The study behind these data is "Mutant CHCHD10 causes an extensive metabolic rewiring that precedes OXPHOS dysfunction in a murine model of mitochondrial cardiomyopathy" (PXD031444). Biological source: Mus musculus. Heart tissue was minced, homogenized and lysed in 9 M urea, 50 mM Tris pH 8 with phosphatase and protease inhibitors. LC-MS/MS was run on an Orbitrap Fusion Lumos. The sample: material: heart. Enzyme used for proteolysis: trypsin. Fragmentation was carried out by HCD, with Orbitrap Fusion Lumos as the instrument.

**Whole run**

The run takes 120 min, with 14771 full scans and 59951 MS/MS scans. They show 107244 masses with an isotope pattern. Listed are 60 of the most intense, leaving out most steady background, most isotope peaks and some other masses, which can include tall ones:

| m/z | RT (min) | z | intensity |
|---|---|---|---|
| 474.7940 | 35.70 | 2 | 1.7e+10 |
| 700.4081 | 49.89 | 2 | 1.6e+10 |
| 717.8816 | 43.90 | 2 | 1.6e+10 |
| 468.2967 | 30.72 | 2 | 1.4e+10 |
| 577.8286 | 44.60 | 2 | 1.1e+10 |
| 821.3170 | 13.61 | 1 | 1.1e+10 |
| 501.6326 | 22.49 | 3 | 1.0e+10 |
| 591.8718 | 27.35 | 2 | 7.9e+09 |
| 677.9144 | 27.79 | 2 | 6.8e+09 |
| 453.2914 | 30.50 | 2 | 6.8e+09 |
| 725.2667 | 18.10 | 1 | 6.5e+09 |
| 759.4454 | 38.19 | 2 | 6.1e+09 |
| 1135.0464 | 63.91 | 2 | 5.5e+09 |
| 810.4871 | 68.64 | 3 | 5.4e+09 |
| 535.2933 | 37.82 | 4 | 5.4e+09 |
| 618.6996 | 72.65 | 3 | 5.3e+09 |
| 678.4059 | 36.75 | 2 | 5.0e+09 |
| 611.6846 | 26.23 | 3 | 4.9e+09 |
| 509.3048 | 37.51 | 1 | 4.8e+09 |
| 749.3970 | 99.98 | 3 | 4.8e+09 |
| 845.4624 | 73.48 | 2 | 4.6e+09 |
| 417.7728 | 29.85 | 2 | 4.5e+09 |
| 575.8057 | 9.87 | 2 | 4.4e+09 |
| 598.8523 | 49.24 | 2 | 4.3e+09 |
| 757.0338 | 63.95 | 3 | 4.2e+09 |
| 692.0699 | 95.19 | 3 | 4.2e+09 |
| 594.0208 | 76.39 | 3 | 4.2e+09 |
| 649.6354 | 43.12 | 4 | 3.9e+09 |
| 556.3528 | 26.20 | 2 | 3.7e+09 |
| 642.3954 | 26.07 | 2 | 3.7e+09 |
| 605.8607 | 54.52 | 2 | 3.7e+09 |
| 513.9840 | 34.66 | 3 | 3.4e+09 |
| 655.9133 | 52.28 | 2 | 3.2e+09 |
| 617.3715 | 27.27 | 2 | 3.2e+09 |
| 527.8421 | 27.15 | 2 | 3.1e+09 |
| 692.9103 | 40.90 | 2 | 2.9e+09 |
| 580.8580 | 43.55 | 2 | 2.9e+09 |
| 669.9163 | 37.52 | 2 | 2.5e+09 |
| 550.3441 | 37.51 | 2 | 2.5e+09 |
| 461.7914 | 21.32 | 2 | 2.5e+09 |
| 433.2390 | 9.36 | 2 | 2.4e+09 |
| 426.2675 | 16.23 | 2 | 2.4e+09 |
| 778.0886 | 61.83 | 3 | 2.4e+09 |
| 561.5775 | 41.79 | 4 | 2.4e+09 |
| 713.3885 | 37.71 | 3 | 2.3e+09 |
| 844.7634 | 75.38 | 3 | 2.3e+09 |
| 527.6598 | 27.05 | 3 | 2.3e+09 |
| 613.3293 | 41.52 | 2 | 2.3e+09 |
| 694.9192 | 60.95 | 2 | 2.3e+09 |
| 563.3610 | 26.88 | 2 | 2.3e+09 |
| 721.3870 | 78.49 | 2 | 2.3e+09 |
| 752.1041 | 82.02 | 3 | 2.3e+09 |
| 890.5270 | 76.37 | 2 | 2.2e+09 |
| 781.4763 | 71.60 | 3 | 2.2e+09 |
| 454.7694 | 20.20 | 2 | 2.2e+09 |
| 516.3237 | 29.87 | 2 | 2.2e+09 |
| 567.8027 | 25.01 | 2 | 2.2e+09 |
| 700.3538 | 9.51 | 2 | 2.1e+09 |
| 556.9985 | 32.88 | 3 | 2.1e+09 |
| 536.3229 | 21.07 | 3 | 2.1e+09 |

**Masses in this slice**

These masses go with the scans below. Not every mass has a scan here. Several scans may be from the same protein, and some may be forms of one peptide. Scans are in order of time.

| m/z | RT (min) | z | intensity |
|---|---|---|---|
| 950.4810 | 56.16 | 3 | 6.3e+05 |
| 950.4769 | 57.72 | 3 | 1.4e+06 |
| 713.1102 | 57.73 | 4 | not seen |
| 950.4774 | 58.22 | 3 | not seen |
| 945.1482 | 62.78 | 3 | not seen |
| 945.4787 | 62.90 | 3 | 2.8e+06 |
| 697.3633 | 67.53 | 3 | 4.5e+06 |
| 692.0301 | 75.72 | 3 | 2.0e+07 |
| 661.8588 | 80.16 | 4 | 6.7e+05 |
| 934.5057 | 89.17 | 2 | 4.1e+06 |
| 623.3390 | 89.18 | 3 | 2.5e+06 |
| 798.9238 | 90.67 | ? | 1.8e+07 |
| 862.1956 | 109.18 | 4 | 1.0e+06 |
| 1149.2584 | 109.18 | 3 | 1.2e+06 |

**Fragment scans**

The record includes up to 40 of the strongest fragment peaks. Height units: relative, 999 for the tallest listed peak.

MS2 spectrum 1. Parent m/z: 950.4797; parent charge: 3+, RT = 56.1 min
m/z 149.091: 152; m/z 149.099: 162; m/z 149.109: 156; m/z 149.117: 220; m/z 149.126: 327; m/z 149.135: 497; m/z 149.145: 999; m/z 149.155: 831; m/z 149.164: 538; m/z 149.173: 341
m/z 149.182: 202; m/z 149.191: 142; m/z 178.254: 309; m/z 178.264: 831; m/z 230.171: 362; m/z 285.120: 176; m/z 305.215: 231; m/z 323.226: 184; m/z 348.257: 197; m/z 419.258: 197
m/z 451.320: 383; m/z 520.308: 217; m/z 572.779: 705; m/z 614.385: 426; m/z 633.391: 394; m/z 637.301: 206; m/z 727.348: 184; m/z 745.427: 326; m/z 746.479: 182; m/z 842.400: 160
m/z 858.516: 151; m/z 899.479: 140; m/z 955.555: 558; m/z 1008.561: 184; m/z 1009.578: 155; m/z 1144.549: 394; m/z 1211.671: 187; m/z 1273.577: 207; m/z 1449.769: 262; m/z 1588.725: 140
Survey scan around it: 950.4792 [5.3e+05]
Ions assigned: cleaved tag = 305.215, y1 = 451.320, b7(2+) = 572.779, y2 = 614.385, b8(2+) = 637.301, y3 = 745.427, y4 = 858.516, y5 = 955.555, b7 = 1144.549
Peptide call: (tmtpro)-RGHNEMDEPM(ox)FTQPLMYK(tmtpro) isolated at M+1 (80%); else (tmtpro)-RGHNEMDEP(ox)MFTQPLMYK(tmtpro) isolated at M+1 (5%)
The doubt is over which residue is modified.
Protein: 2-oxoglutarate dehydrogenase-like, mitochondrial (Ogdhl, B2RXT3)

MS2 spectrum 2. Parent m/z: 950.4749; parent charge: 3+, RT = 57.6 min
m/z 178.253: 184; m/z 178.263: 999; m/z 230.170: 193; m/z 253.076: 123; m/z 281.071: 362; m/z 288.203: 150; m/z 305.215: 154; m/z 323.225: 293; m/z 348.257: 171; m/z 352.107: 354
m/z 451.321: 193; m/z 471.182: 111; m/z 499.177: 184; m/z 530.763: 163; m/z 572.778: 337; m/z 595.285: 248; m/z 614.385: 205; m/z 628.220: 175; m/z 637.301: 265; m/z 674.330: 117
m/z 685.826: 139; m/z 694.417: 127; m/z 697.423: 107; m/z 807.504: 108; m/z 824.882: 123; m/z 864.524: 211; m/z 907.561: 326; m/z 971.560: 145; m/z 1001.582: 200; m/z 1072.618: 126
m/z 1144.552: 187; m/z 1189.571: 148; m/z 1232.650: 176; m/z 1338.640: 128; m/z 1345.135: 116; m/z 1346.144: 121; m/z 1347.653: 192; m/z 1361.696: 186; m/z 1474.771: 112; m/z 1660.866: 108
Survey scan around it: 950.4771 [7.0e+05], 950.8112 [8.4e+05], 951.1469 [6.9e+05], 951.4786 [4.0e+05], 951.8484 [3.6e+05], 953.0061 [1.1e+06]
Ions assigned: cleaved tag = 305.215, y1 = 451.321, b7(2+) = 572.778, y2 = 614.385, b8(2+) = 637.301, b9(2+) = 685.826, y3-CH4SO = 697.423, b11(2+) = 824.882, y5-CH4SO = 907.561, y5 = 971.560, b7 = 1144.552
Peptide call: (tmtpro)-RGHNEMDEPMFTQPLM(ox)YK(tmtpro) isolated at M+1 (80%); else (tmtpro)-RGHNEMDEPMFTQP(ox)LMYK(tmtpro) isolated at M+1 (5%)
The doubt is over which residue is modified.
Protein: 2-oxoglutarate dehydrogenase-like, mitochondrial (Ogdhl, B2RXT3)

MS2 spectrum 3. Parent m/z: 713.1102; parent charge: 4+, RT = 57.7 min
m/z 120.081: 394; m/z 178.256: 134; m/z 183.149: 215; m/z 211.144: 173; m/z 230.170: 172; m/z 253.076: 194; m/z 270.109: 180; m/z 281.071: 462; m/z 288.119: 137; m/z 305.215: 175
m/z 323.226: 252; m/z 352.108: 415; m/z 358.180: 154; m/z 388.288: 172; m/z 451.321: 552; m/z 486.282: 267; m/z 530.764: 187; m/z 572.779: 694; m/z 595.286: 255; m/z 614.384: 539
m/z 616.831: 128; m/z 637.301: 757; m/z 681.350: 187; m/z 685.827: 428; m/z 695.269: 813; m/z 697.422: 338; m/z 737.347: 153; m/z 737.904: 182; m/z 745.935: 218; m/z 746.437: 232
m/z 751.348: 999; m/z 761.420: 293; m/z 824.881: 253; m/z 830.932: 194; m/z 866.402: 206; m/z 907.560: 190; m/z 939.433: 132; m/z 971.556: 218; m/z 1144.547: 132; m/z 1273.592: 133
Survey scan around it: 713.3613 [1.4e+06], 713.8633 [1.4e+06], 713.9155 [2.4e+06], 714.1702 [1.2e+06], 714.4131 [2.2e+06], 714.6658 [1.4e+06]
Ions assigned: immonium F = 120.081, int PL-CO = 183.149, int PL = 211.144, cleaved tag = 305.215, int PLM(ox) = 358.180, y1 = 451.321, y5(2+) = 486.282, b7(2+) = 572.779, y2 = 614.384, b8(2+) = 637.301, b9(2+) = 685.827, y3-CH4SO = 697.422, b10(2+) = 751.348, y3 = 761.420, b11(2+) = 824.881, b12-H2O(2+) = 866.402, y5-CH4SO = 907.560, b13(2+) = 939.433, y5 = 971.556, b7 = 1144.547, b8 = 1273.592
Peptide call: (tmtpro)-RGHNEMDEPMFTQPLM(ox)YK(tmtpro) isolated at M+1 (99%)
Protein: 2-oxoglutarate dehydrogenase-like, mitochondrial (Ogdhl, B2RXT3)

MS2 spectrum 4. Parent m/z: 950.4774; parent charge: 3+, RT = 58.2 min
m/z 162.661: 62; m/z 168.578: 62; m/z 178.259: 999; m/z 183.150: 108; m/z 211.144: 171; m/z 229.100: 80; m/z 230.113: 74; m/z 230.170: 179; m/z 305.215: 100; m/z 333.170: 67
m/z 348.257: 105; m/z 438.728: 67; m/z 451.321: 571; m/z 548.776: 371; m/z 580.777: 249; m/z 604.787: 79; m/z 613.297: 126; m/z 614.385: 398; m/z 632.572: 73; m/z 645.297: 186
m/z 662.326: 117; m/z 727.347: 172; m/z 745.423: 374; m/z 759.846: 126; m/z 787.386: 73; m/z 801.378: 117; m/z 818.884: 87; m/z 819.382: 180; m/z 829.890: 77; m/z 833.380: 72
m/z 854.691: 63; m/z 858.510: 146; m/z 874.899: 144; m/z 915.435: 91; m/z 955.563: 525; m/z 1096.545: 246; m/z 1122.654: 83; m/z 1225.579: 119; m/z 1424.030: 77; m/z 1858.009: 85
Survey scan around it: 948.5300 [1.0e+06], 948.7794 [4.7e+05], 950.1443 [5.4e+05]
Ions assigned: cleaved tag = 305.215, y1 = 451.321, b7(2+) = 580.777, y2 = 614.385, b8(2+) = 645.297, y3 = 745.423, y4 = 858.510, y5 = 955.563, b7-CH4SO = 1096.545
Peptide call: (tmtpro)-RGHNEM(ox)DEPMFTQPLMYK(tmtpro) isolated at M+1 (85%); else something unlisted (15%)
Protein: 2-oxoglutarate dehydrogenase-like, mitochondrial (Ogdhl, B2RXT3)

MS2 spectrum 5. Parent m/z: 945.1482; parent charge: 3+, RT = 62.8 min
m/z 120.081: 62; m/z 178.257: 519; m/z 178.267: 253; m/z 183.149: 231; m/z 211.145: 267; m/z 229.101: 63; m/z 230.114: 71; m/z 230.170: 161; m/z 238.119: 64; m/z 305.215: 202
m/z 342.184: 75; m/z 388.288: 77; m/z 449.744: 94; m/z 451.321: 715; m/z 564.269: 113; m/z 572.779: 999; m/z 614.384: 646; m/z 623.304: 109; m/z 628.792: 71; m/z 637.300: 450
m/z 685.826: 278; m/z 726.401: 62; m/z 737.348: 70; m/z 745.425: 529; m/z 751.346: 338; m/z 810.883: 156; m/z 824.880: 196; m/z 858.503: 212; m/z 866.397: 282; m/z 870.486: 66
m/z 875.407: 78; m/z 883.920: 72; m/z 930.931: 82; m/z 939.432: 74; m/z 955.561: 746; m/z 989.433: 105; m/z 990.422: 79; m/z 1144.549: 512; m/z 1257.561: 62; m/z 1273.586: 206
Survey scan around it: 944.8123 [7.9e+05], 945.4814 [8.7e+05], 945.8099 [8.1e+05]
Ions assigned: immonium F = 120.081, int PL-CO = 183.149, int PL = 211.145, int PM = 229.101, int TQ = 230.114, cleaved tag = 305.215, int PLM = 342.184, b5(2+) = 449.744, y1 = 451.321, b7-NH3(2+) = 564.269, b7(2+) = 572.779, y2 = 614.384, b8-NH3(2+) = 628.792, b8(2+) = 637.300, b9(2+) = 685.826, y3 = 745.425, b10(2+) = 751.346, b11(2+) = 824.880, y4 = 858.503, b12-H2O(2+) = 866.397, b12(2+) = 875.407, b13(2+) = 939.432, y5 = 955.561, b7 = 1144.549, b8 = 1273.586
Peptide call: (tmtpro)-RGHNEMDEPMFTQPLMYK(tmtpro) isolated at M+1 (99%)
Protein: 2-oxoglutarate dehydrogenase-like, mitochondrial (Ogdhl, B2RXT3)

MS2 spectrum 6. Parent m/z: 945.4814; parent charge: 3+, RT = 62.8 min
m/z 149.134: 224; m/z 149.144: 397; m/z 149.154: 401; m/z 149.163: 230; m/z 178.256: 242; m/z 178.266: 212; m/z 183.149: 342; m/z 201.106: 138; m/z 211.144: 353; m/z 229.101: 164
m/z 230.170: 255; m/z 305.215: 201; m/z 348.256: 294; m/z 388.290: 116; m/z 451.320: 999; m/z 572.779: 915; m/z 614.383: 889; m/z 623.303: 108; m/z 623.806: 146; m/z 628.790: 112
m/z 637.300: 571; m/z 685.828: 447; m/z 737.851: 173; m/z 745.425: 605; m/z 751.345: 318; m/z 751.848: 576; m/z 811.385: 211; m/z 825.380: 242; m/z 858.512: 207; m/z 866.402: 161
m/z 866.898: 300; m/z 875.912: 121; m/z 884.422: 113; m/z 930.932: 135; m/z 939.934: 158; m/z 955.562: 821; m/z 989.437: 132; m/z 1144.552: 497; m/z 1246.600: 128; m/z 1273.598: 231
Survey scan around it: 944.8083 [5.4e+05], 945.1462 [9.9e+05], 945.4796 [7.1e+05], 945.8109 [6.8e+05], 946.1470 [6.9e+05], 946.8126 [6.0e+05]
Ions assigned: int PL-CO = 183.149, int PM-CO = 201.106, int PL = 211.144, int PM = 229.101, cleaved tag = 305.215, y1 = 451.320, b7(2+) = 572.779, y2 = 614.383, b8-NH3(2+) = 628.790, b8(2+) = 637.300, b9(2+) = 685.828, y3 = 745.425, b10(2+) = 751.345, b10(2+) iso1 = 751.848, y4 = 858.512, b12-H2O(2+) = 866.402, b12-NH3(2+) = 866.898, y5 = 955.562, b7 = 1144.552, b8 = 1273.598
Peptide call: (tmtpro)-RGHNEMDEPMFTQPLMYK(tmtpro) isolated at M+2 (98%)
Protein: 2-oxoglutarate dehydrogenase-like, mitochondrial (Ogdhl, B2RXT3)

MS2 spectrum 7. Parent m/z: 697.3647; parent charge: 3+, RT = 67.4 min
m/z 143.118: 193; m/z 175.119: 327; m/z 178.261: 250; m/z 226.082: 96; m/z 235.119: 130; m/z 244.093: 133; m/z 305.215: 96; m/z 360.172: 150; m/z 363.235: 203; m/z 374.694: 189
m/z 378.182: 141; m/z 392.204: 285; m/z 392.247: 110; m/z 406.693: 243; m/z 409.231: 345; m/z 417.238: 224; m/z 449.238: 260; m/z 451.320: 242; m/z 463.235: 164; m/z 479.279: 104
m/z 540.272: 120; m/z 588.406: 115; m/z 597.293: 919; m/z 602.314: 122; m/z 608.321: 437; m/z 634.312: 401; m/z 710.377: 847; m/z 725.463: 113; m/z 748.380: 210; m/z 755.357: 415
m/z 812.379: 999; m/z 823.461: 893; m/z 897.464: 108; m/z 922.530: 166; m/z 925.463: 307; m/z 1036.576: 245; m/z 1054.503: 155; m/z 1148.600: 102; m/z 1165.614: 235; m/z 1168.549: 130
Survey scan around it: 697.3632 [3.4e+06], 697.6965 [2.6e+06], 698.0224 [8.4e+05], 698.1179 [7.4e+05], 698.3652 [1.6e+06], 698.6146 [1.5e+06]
Ions assigned: y1 = 175.119, int EN-H2O = 226.082, int PH = 235.119, int EN = 244.093, cleaved tag = 305.215, y3-NH3 = 392.204, b1 = 392.247, y3 = 409.231, b2 = 479.279, y4 = 540.272, y5 = 597.293, b3 = 608.321, y6 = 710.377, b5-CH4SO = 748.380, b4 = 755.357, b5 = 812.379, y7 = 823.461, a6 = 897.464, y8 = 922.530, b6 = 925.463, y9 = 1036.576, b7 = 1054.503, y10 = 1165.614, b8 = 1168.549
Peptide call: (tmtpro)-SSEM(ox)GIENVILGMPHR (99%)
Protein: 2-oxoglutarate dehydrogenase-like, mitochondrial (Ogdhl, B2RXT3)

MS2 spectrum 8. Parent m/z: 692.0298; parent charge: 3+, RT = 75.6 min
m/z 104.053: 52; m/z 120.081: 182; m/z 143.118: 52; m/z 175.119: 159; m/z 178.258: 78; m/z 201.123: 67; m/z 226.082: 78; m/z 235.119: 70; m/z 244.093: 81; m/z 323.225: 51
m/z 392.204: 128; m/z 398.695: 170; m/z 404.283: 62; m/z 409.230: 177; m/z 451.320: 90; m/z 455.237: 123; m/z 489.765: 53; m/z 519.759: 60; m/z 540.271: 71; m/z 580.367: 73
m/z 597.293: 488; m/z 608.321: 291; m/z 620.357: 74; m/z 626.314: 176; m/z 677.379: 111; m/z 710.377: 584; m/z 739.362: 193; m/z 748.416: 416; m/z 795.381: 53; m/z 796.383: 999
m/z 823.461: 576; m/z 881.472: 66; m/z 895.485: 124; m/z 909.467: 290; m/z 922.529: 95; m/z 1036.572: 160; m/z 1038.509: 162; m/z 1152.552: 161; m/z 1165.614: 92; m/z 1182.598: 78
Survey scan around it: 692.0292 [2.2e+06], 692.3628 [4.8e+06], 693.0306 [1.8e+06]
Against scan 7, the neutral mass is about 16.00 Da lighter. Recurring here: scan 7's y3, y4, y5, y6, y7, y8, y9 and y10. Moved by the same mass: that scan's b4 to 739.362, b5 to 796.383, b6 to 909.467, b7 to 1038.509, b8 to 1152.552.
Ions assigned: immonium M = 104.053, y1 = 175.119, int EN-H2O = 226.082, int PH = 235.119, int EN = 244.093, y3-NH3 = 392.204, y3 = 409.230, y4 = 540.271, y5 = 597.293, b3 = 608.321, y6 = 710.377, b4 = 739.362, b5 = 796.383, y7 = 823.461, a6 = 881.472, b6 = 909.467, y8 = 922.529, y9 = 1036.572, b7 = 1038.509, b8 = 1152.552, y10 = 1165.614
Peptide call: (tmtpro)-SSEMGIENVILGMPHR (99%)
Protein: 2-oxoglutarate dehydrogenase-like, mitochondrial (Ogdhl, B2RXT3)

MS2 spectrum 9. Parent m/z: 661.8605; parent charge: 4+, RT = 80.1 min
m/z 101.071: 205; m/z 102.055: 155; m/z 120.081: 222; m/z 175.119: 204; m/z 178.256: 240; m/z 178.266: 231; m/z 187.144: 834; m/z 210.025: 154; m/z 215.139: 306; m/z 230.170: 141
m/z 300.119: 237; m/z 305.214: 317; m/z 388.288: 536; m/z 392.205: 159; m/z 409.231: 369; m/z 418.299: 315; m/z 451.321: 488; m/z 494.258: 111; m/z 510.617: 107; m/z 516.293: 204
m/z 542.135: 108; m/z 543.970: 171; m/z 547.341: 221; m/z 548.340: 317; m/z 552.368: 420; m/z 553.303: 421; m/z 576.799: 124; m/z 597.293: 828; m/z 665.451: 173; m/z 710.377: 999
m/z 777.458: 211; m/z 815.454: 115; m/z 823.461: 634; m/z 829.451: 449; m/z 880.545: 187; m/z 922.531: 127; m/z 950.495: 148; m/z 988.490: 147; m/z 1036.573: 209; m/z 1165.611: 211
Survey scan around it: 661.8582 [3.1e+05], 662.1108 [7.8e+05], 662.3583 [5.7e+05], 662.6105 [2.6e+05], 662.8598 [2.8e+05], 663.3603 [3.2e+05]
Compared with scan 8, this peptide measures about 570.35 Da heavier. Recurring here: scan 8's y1, y3, y5, y6, y7, y8, y9 and y10.
Ions assigned: immonium E = 102.055, y1 = 175.119, a2 = 187.144, b2 = 215.139, cleaved tag = 305.214, y3-NH3 = 392.205, y3 = 409.231, int DK(tmtpro) = 548.340, y5 = 597.293, y6 = 710.377, y7 = 823.461, y8 = 922.531, y9 = 1036.573, y10 = 1165.611
Peptide call: TIIDK(tmtpro)SSEMGIENVILGMPHR (90%)
Protein: 2-oxoglutarate dehydrogenase-like, mitochondrial (Ogdhl, B2RXT3)

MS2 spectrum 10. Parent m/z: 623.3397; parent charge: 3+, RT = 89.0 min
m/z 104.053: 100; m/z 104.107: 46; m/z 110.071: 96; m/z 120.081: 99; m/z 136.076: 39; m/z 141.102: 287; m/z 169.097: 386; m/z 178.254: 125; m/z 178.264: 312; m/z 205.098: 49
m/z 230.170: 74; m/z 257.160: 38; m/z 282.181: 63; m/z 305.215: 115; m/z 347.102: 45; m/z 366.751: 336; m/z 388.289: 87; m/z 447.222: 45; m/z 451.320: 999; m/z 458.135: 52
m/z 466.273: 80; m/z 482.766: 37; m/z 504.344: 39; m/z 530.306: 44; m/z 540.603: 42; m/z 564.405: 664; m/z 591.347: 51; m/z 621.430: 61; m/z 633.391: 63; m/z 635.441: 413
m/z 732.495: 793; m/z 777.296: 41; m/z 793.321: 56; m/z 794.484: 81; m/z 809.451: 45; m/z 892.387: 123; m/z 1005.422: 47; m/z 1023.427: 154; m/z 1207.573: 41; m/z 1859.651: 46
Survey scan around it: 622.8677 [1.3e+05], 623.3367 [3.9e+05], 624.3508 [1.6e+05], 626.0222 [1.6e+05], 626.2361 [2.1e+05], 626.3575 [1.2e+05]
Ions assigned: immonium M = 104.053, immonium F = 120.081, int PA-CO = 141.102, int PA = 169.097, b2 = 205.098, int IPA = 282.181, cleaved tag = 305.215, int EGC(cam) = 347.102, y4(2+) = 366.751, b4 = 447.222, y1 = 451.320, y2 = 564.405, y3 = 635.441, y4 = 732.495, b7 = 793.321, b8 = 892.387, b9-H2O = 1005.422, b9 = 1023.427
Peptide call: FGLEGC(cam)EVMIPALK(tmtpro) (99%)
Protein: 2-oxoglutarate dehydrogenase-like, mitochondrial (Ogdhl, B2RXT3)

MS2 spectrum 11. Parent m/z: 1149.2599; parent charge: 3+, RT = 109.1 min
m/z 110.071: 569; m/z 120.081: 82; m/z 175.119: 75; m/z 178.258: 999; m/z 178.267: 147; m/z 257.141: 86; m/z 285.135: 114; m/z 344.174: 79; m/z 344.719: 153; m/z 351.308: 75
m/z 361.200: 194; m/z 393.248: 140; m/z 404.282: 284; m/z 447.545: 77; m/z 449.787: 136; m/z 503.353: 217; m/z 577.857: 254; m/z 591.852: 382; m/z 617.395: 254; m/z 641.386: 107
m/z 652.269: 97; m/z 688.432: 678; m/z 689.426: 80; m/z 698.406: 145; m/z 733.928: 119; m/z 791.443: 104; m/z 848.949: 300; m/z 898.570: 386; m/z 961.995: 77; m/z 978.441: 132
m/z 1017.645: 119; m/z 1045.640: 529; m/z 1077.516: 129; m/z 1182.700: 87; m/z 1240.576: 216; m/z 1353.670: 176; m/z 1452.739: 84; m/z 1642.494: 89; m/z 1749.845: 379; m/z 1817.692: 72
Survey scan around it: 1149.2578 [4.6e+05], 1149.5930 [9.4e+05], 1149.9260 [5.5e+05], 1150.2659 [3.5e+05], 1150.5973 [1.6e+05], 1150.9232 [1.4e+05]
Ions assigned: immonium H = 110.071, immonium F = 120.081, y1 = 175.119, int FH-CO = 257.141, int FH = 285.135, y2-NH3 = 344.174, y2 = 361.200, b1 = 404.282, b2 = 503.353, b8(2+) = 591.852, b3 = 617.395, b9(2+) = 641.386, b4 = 688.432, b10(2+) = 698.406, b11(2+) = 733.928, b12(2+) = 791.443, b13(2+) = 848.949, b6 = 898.570, b15(2+) = 961.995, y8 = 978.441, a7 = 1017.645, b7 = 1045.640, y9 = 1077.516, b8 = 1182.700, y10 = 1240.576, y11 = 1353.670, y12 = 1452.739, y15 = 1749.845
Peptide call: (tmtpro)-VVNAPIFHVNADDPEAVIYVC(cam)SVAAEWR (99%)
Protein: 2-oxoglutarate dehydrogenase-like, mitochondrial (Ogdhl, B2RXT3)

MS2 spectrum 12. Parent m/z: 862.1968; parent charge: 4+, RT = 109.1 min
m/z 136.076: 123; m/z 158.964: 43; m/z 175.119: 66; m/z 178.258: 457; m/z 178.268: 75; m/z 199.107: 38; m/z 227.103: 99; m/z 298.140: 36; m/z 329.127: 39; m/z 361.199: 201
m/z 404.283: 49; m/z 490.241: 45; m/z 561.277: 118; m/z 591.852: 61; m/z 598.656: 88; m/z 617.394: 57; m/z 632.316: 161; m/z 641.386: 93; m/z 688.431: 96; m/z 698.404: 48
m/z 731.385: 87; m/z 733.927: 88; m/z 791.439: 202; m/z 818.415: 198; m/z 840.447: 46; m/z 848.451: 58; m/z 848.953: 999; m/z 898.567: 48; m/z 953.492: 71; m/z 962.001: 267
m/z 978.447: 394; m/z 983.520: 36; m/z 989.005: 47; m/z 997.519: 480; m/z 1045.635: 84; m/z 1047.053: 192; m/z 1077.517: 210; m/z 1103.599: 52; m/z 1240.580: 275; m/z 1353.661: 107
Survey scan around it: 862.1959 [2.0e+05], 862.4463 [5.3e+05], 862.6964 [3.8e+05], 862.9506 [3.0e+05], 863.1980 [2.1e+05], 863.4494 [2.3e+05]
The same neutral mass as scan 11, at another charge and at about the same time. Recurring here: scan 11's b13(2+), b15(2+), y1, y2, y8, y9, y10 and y11.
Ions assigned: immonium Y = 136.076, y1 = 175.119, int PE-CO = 199.107, int PE = 227.103, int PEA = 298.140, y2 = 361.199, b1 = 404.283, y3 = 490.241, y4 = 561.277, b8(2+) = 591.852, b3 = 617.394, y5 = 632.316, b9(2+) = 641.386, b4 = 688.431, b10(2+) = 698.404, y6 = 731.385, b11(2+) = 733.927, b12(2+) = 791.439, y7 = 818.415, b13-NH3(2+) = 840.447, b13(2+) = 848.953, b6 = 898.567, b15-NH3(2+) = 953.492, b15(2+) = 962.001, y8 = 978.447, b16-NH3(2+) = 989.005, b16(2+) = 997.519, b7 = 1045.635, b17(2+) = 1047.053, y9 = 1077.517, b18(2+) = 1103.599, y10 = 1240.580, y11 = 1353.661
Peptide call: (tmtpro)-VVNAPIFHVNADDPEAVIYVC(cam)SVAAEWR (99%)
Protein: 2-oxoglutarate dehydrogenase-like, mitochondrial (Ogdhl, B2RXT3)

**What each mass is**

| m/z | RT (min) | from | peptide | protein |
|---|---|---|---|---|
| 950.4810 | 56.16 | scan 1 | (tmtpro)-RGHNEMDEPM(ox)FTQPLMYK(tmtpro) isolated at M+1 (site uncertain) | Ogdhl |
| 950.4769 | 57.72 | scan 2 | (tmtpro)-RGHNEMDEPMFTQPLM(ox)YK(tmtpro) isolated at M+1 (site uncertain) | Ogdhl |
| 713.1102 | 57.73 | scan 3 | (tmtpro)-RGHNEMDEPMFTQPLM(ox)YK(tmtpro) isolated at M+1 | Ogdhl |
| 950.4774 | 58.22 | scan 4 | (tmtpro)-RGHNEM(ox)DEPMFTQPLMYK(tmtpro) isolated at M+1 | Ogdhl |
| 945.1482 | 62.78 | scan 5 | (tmtpro)-RGHNEMDEPMFTQPLMYK(tmtpro) isolated at M+1 | Ogdhl |
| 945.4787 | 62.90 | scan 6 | (tmtpro)-RGHNEMDEPMFTQPLMYK(tmtpro) isolated at M+2 | Ogdhl |
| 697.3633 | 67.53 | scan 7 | (tmtpro)-SSEM(ox)GIENVILGMPHR | Ogdhl |
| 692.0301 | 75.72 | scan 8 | (tmtpro)-SSEMGIENVILGMPHR | Ogdhl |
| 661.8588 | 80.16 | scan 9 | TIIDK(tmtpro)SSEMGIENVILGMPHR | Ogdhl |
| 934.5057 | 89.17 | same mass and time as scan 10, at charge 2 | FGLEGC(cam)EVMIPALK(tmtpro) | Ogdhl |
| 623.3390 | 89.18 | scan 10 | FGLEGC(cam)EVMIPALK(tmtpro) | Ogdhl |
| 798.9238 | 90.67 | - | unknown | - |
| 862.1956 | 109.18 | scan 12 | (tmtpro)-VVNAPIFHVNADDPEAVIYVC(cam)SVAAEWR | Ogdhl |
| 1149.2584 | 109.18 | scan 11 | (tmtpro)-VVNAPIFHVNADDPEAVIYVC(cam)SVAAEWR | Ogdhl |

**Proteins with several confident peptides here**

- Scans 1, 2, 3, 4, 5, 6, 7, 8, 9, 10, 11 and 12: 5 peptides of 2-oxoglutarate dehydrogenase-like, mitochondrial (Ogdhl, B2RXT3). These scans cover residues 265-299, 454-481 and 498-515 of its 1010 residues.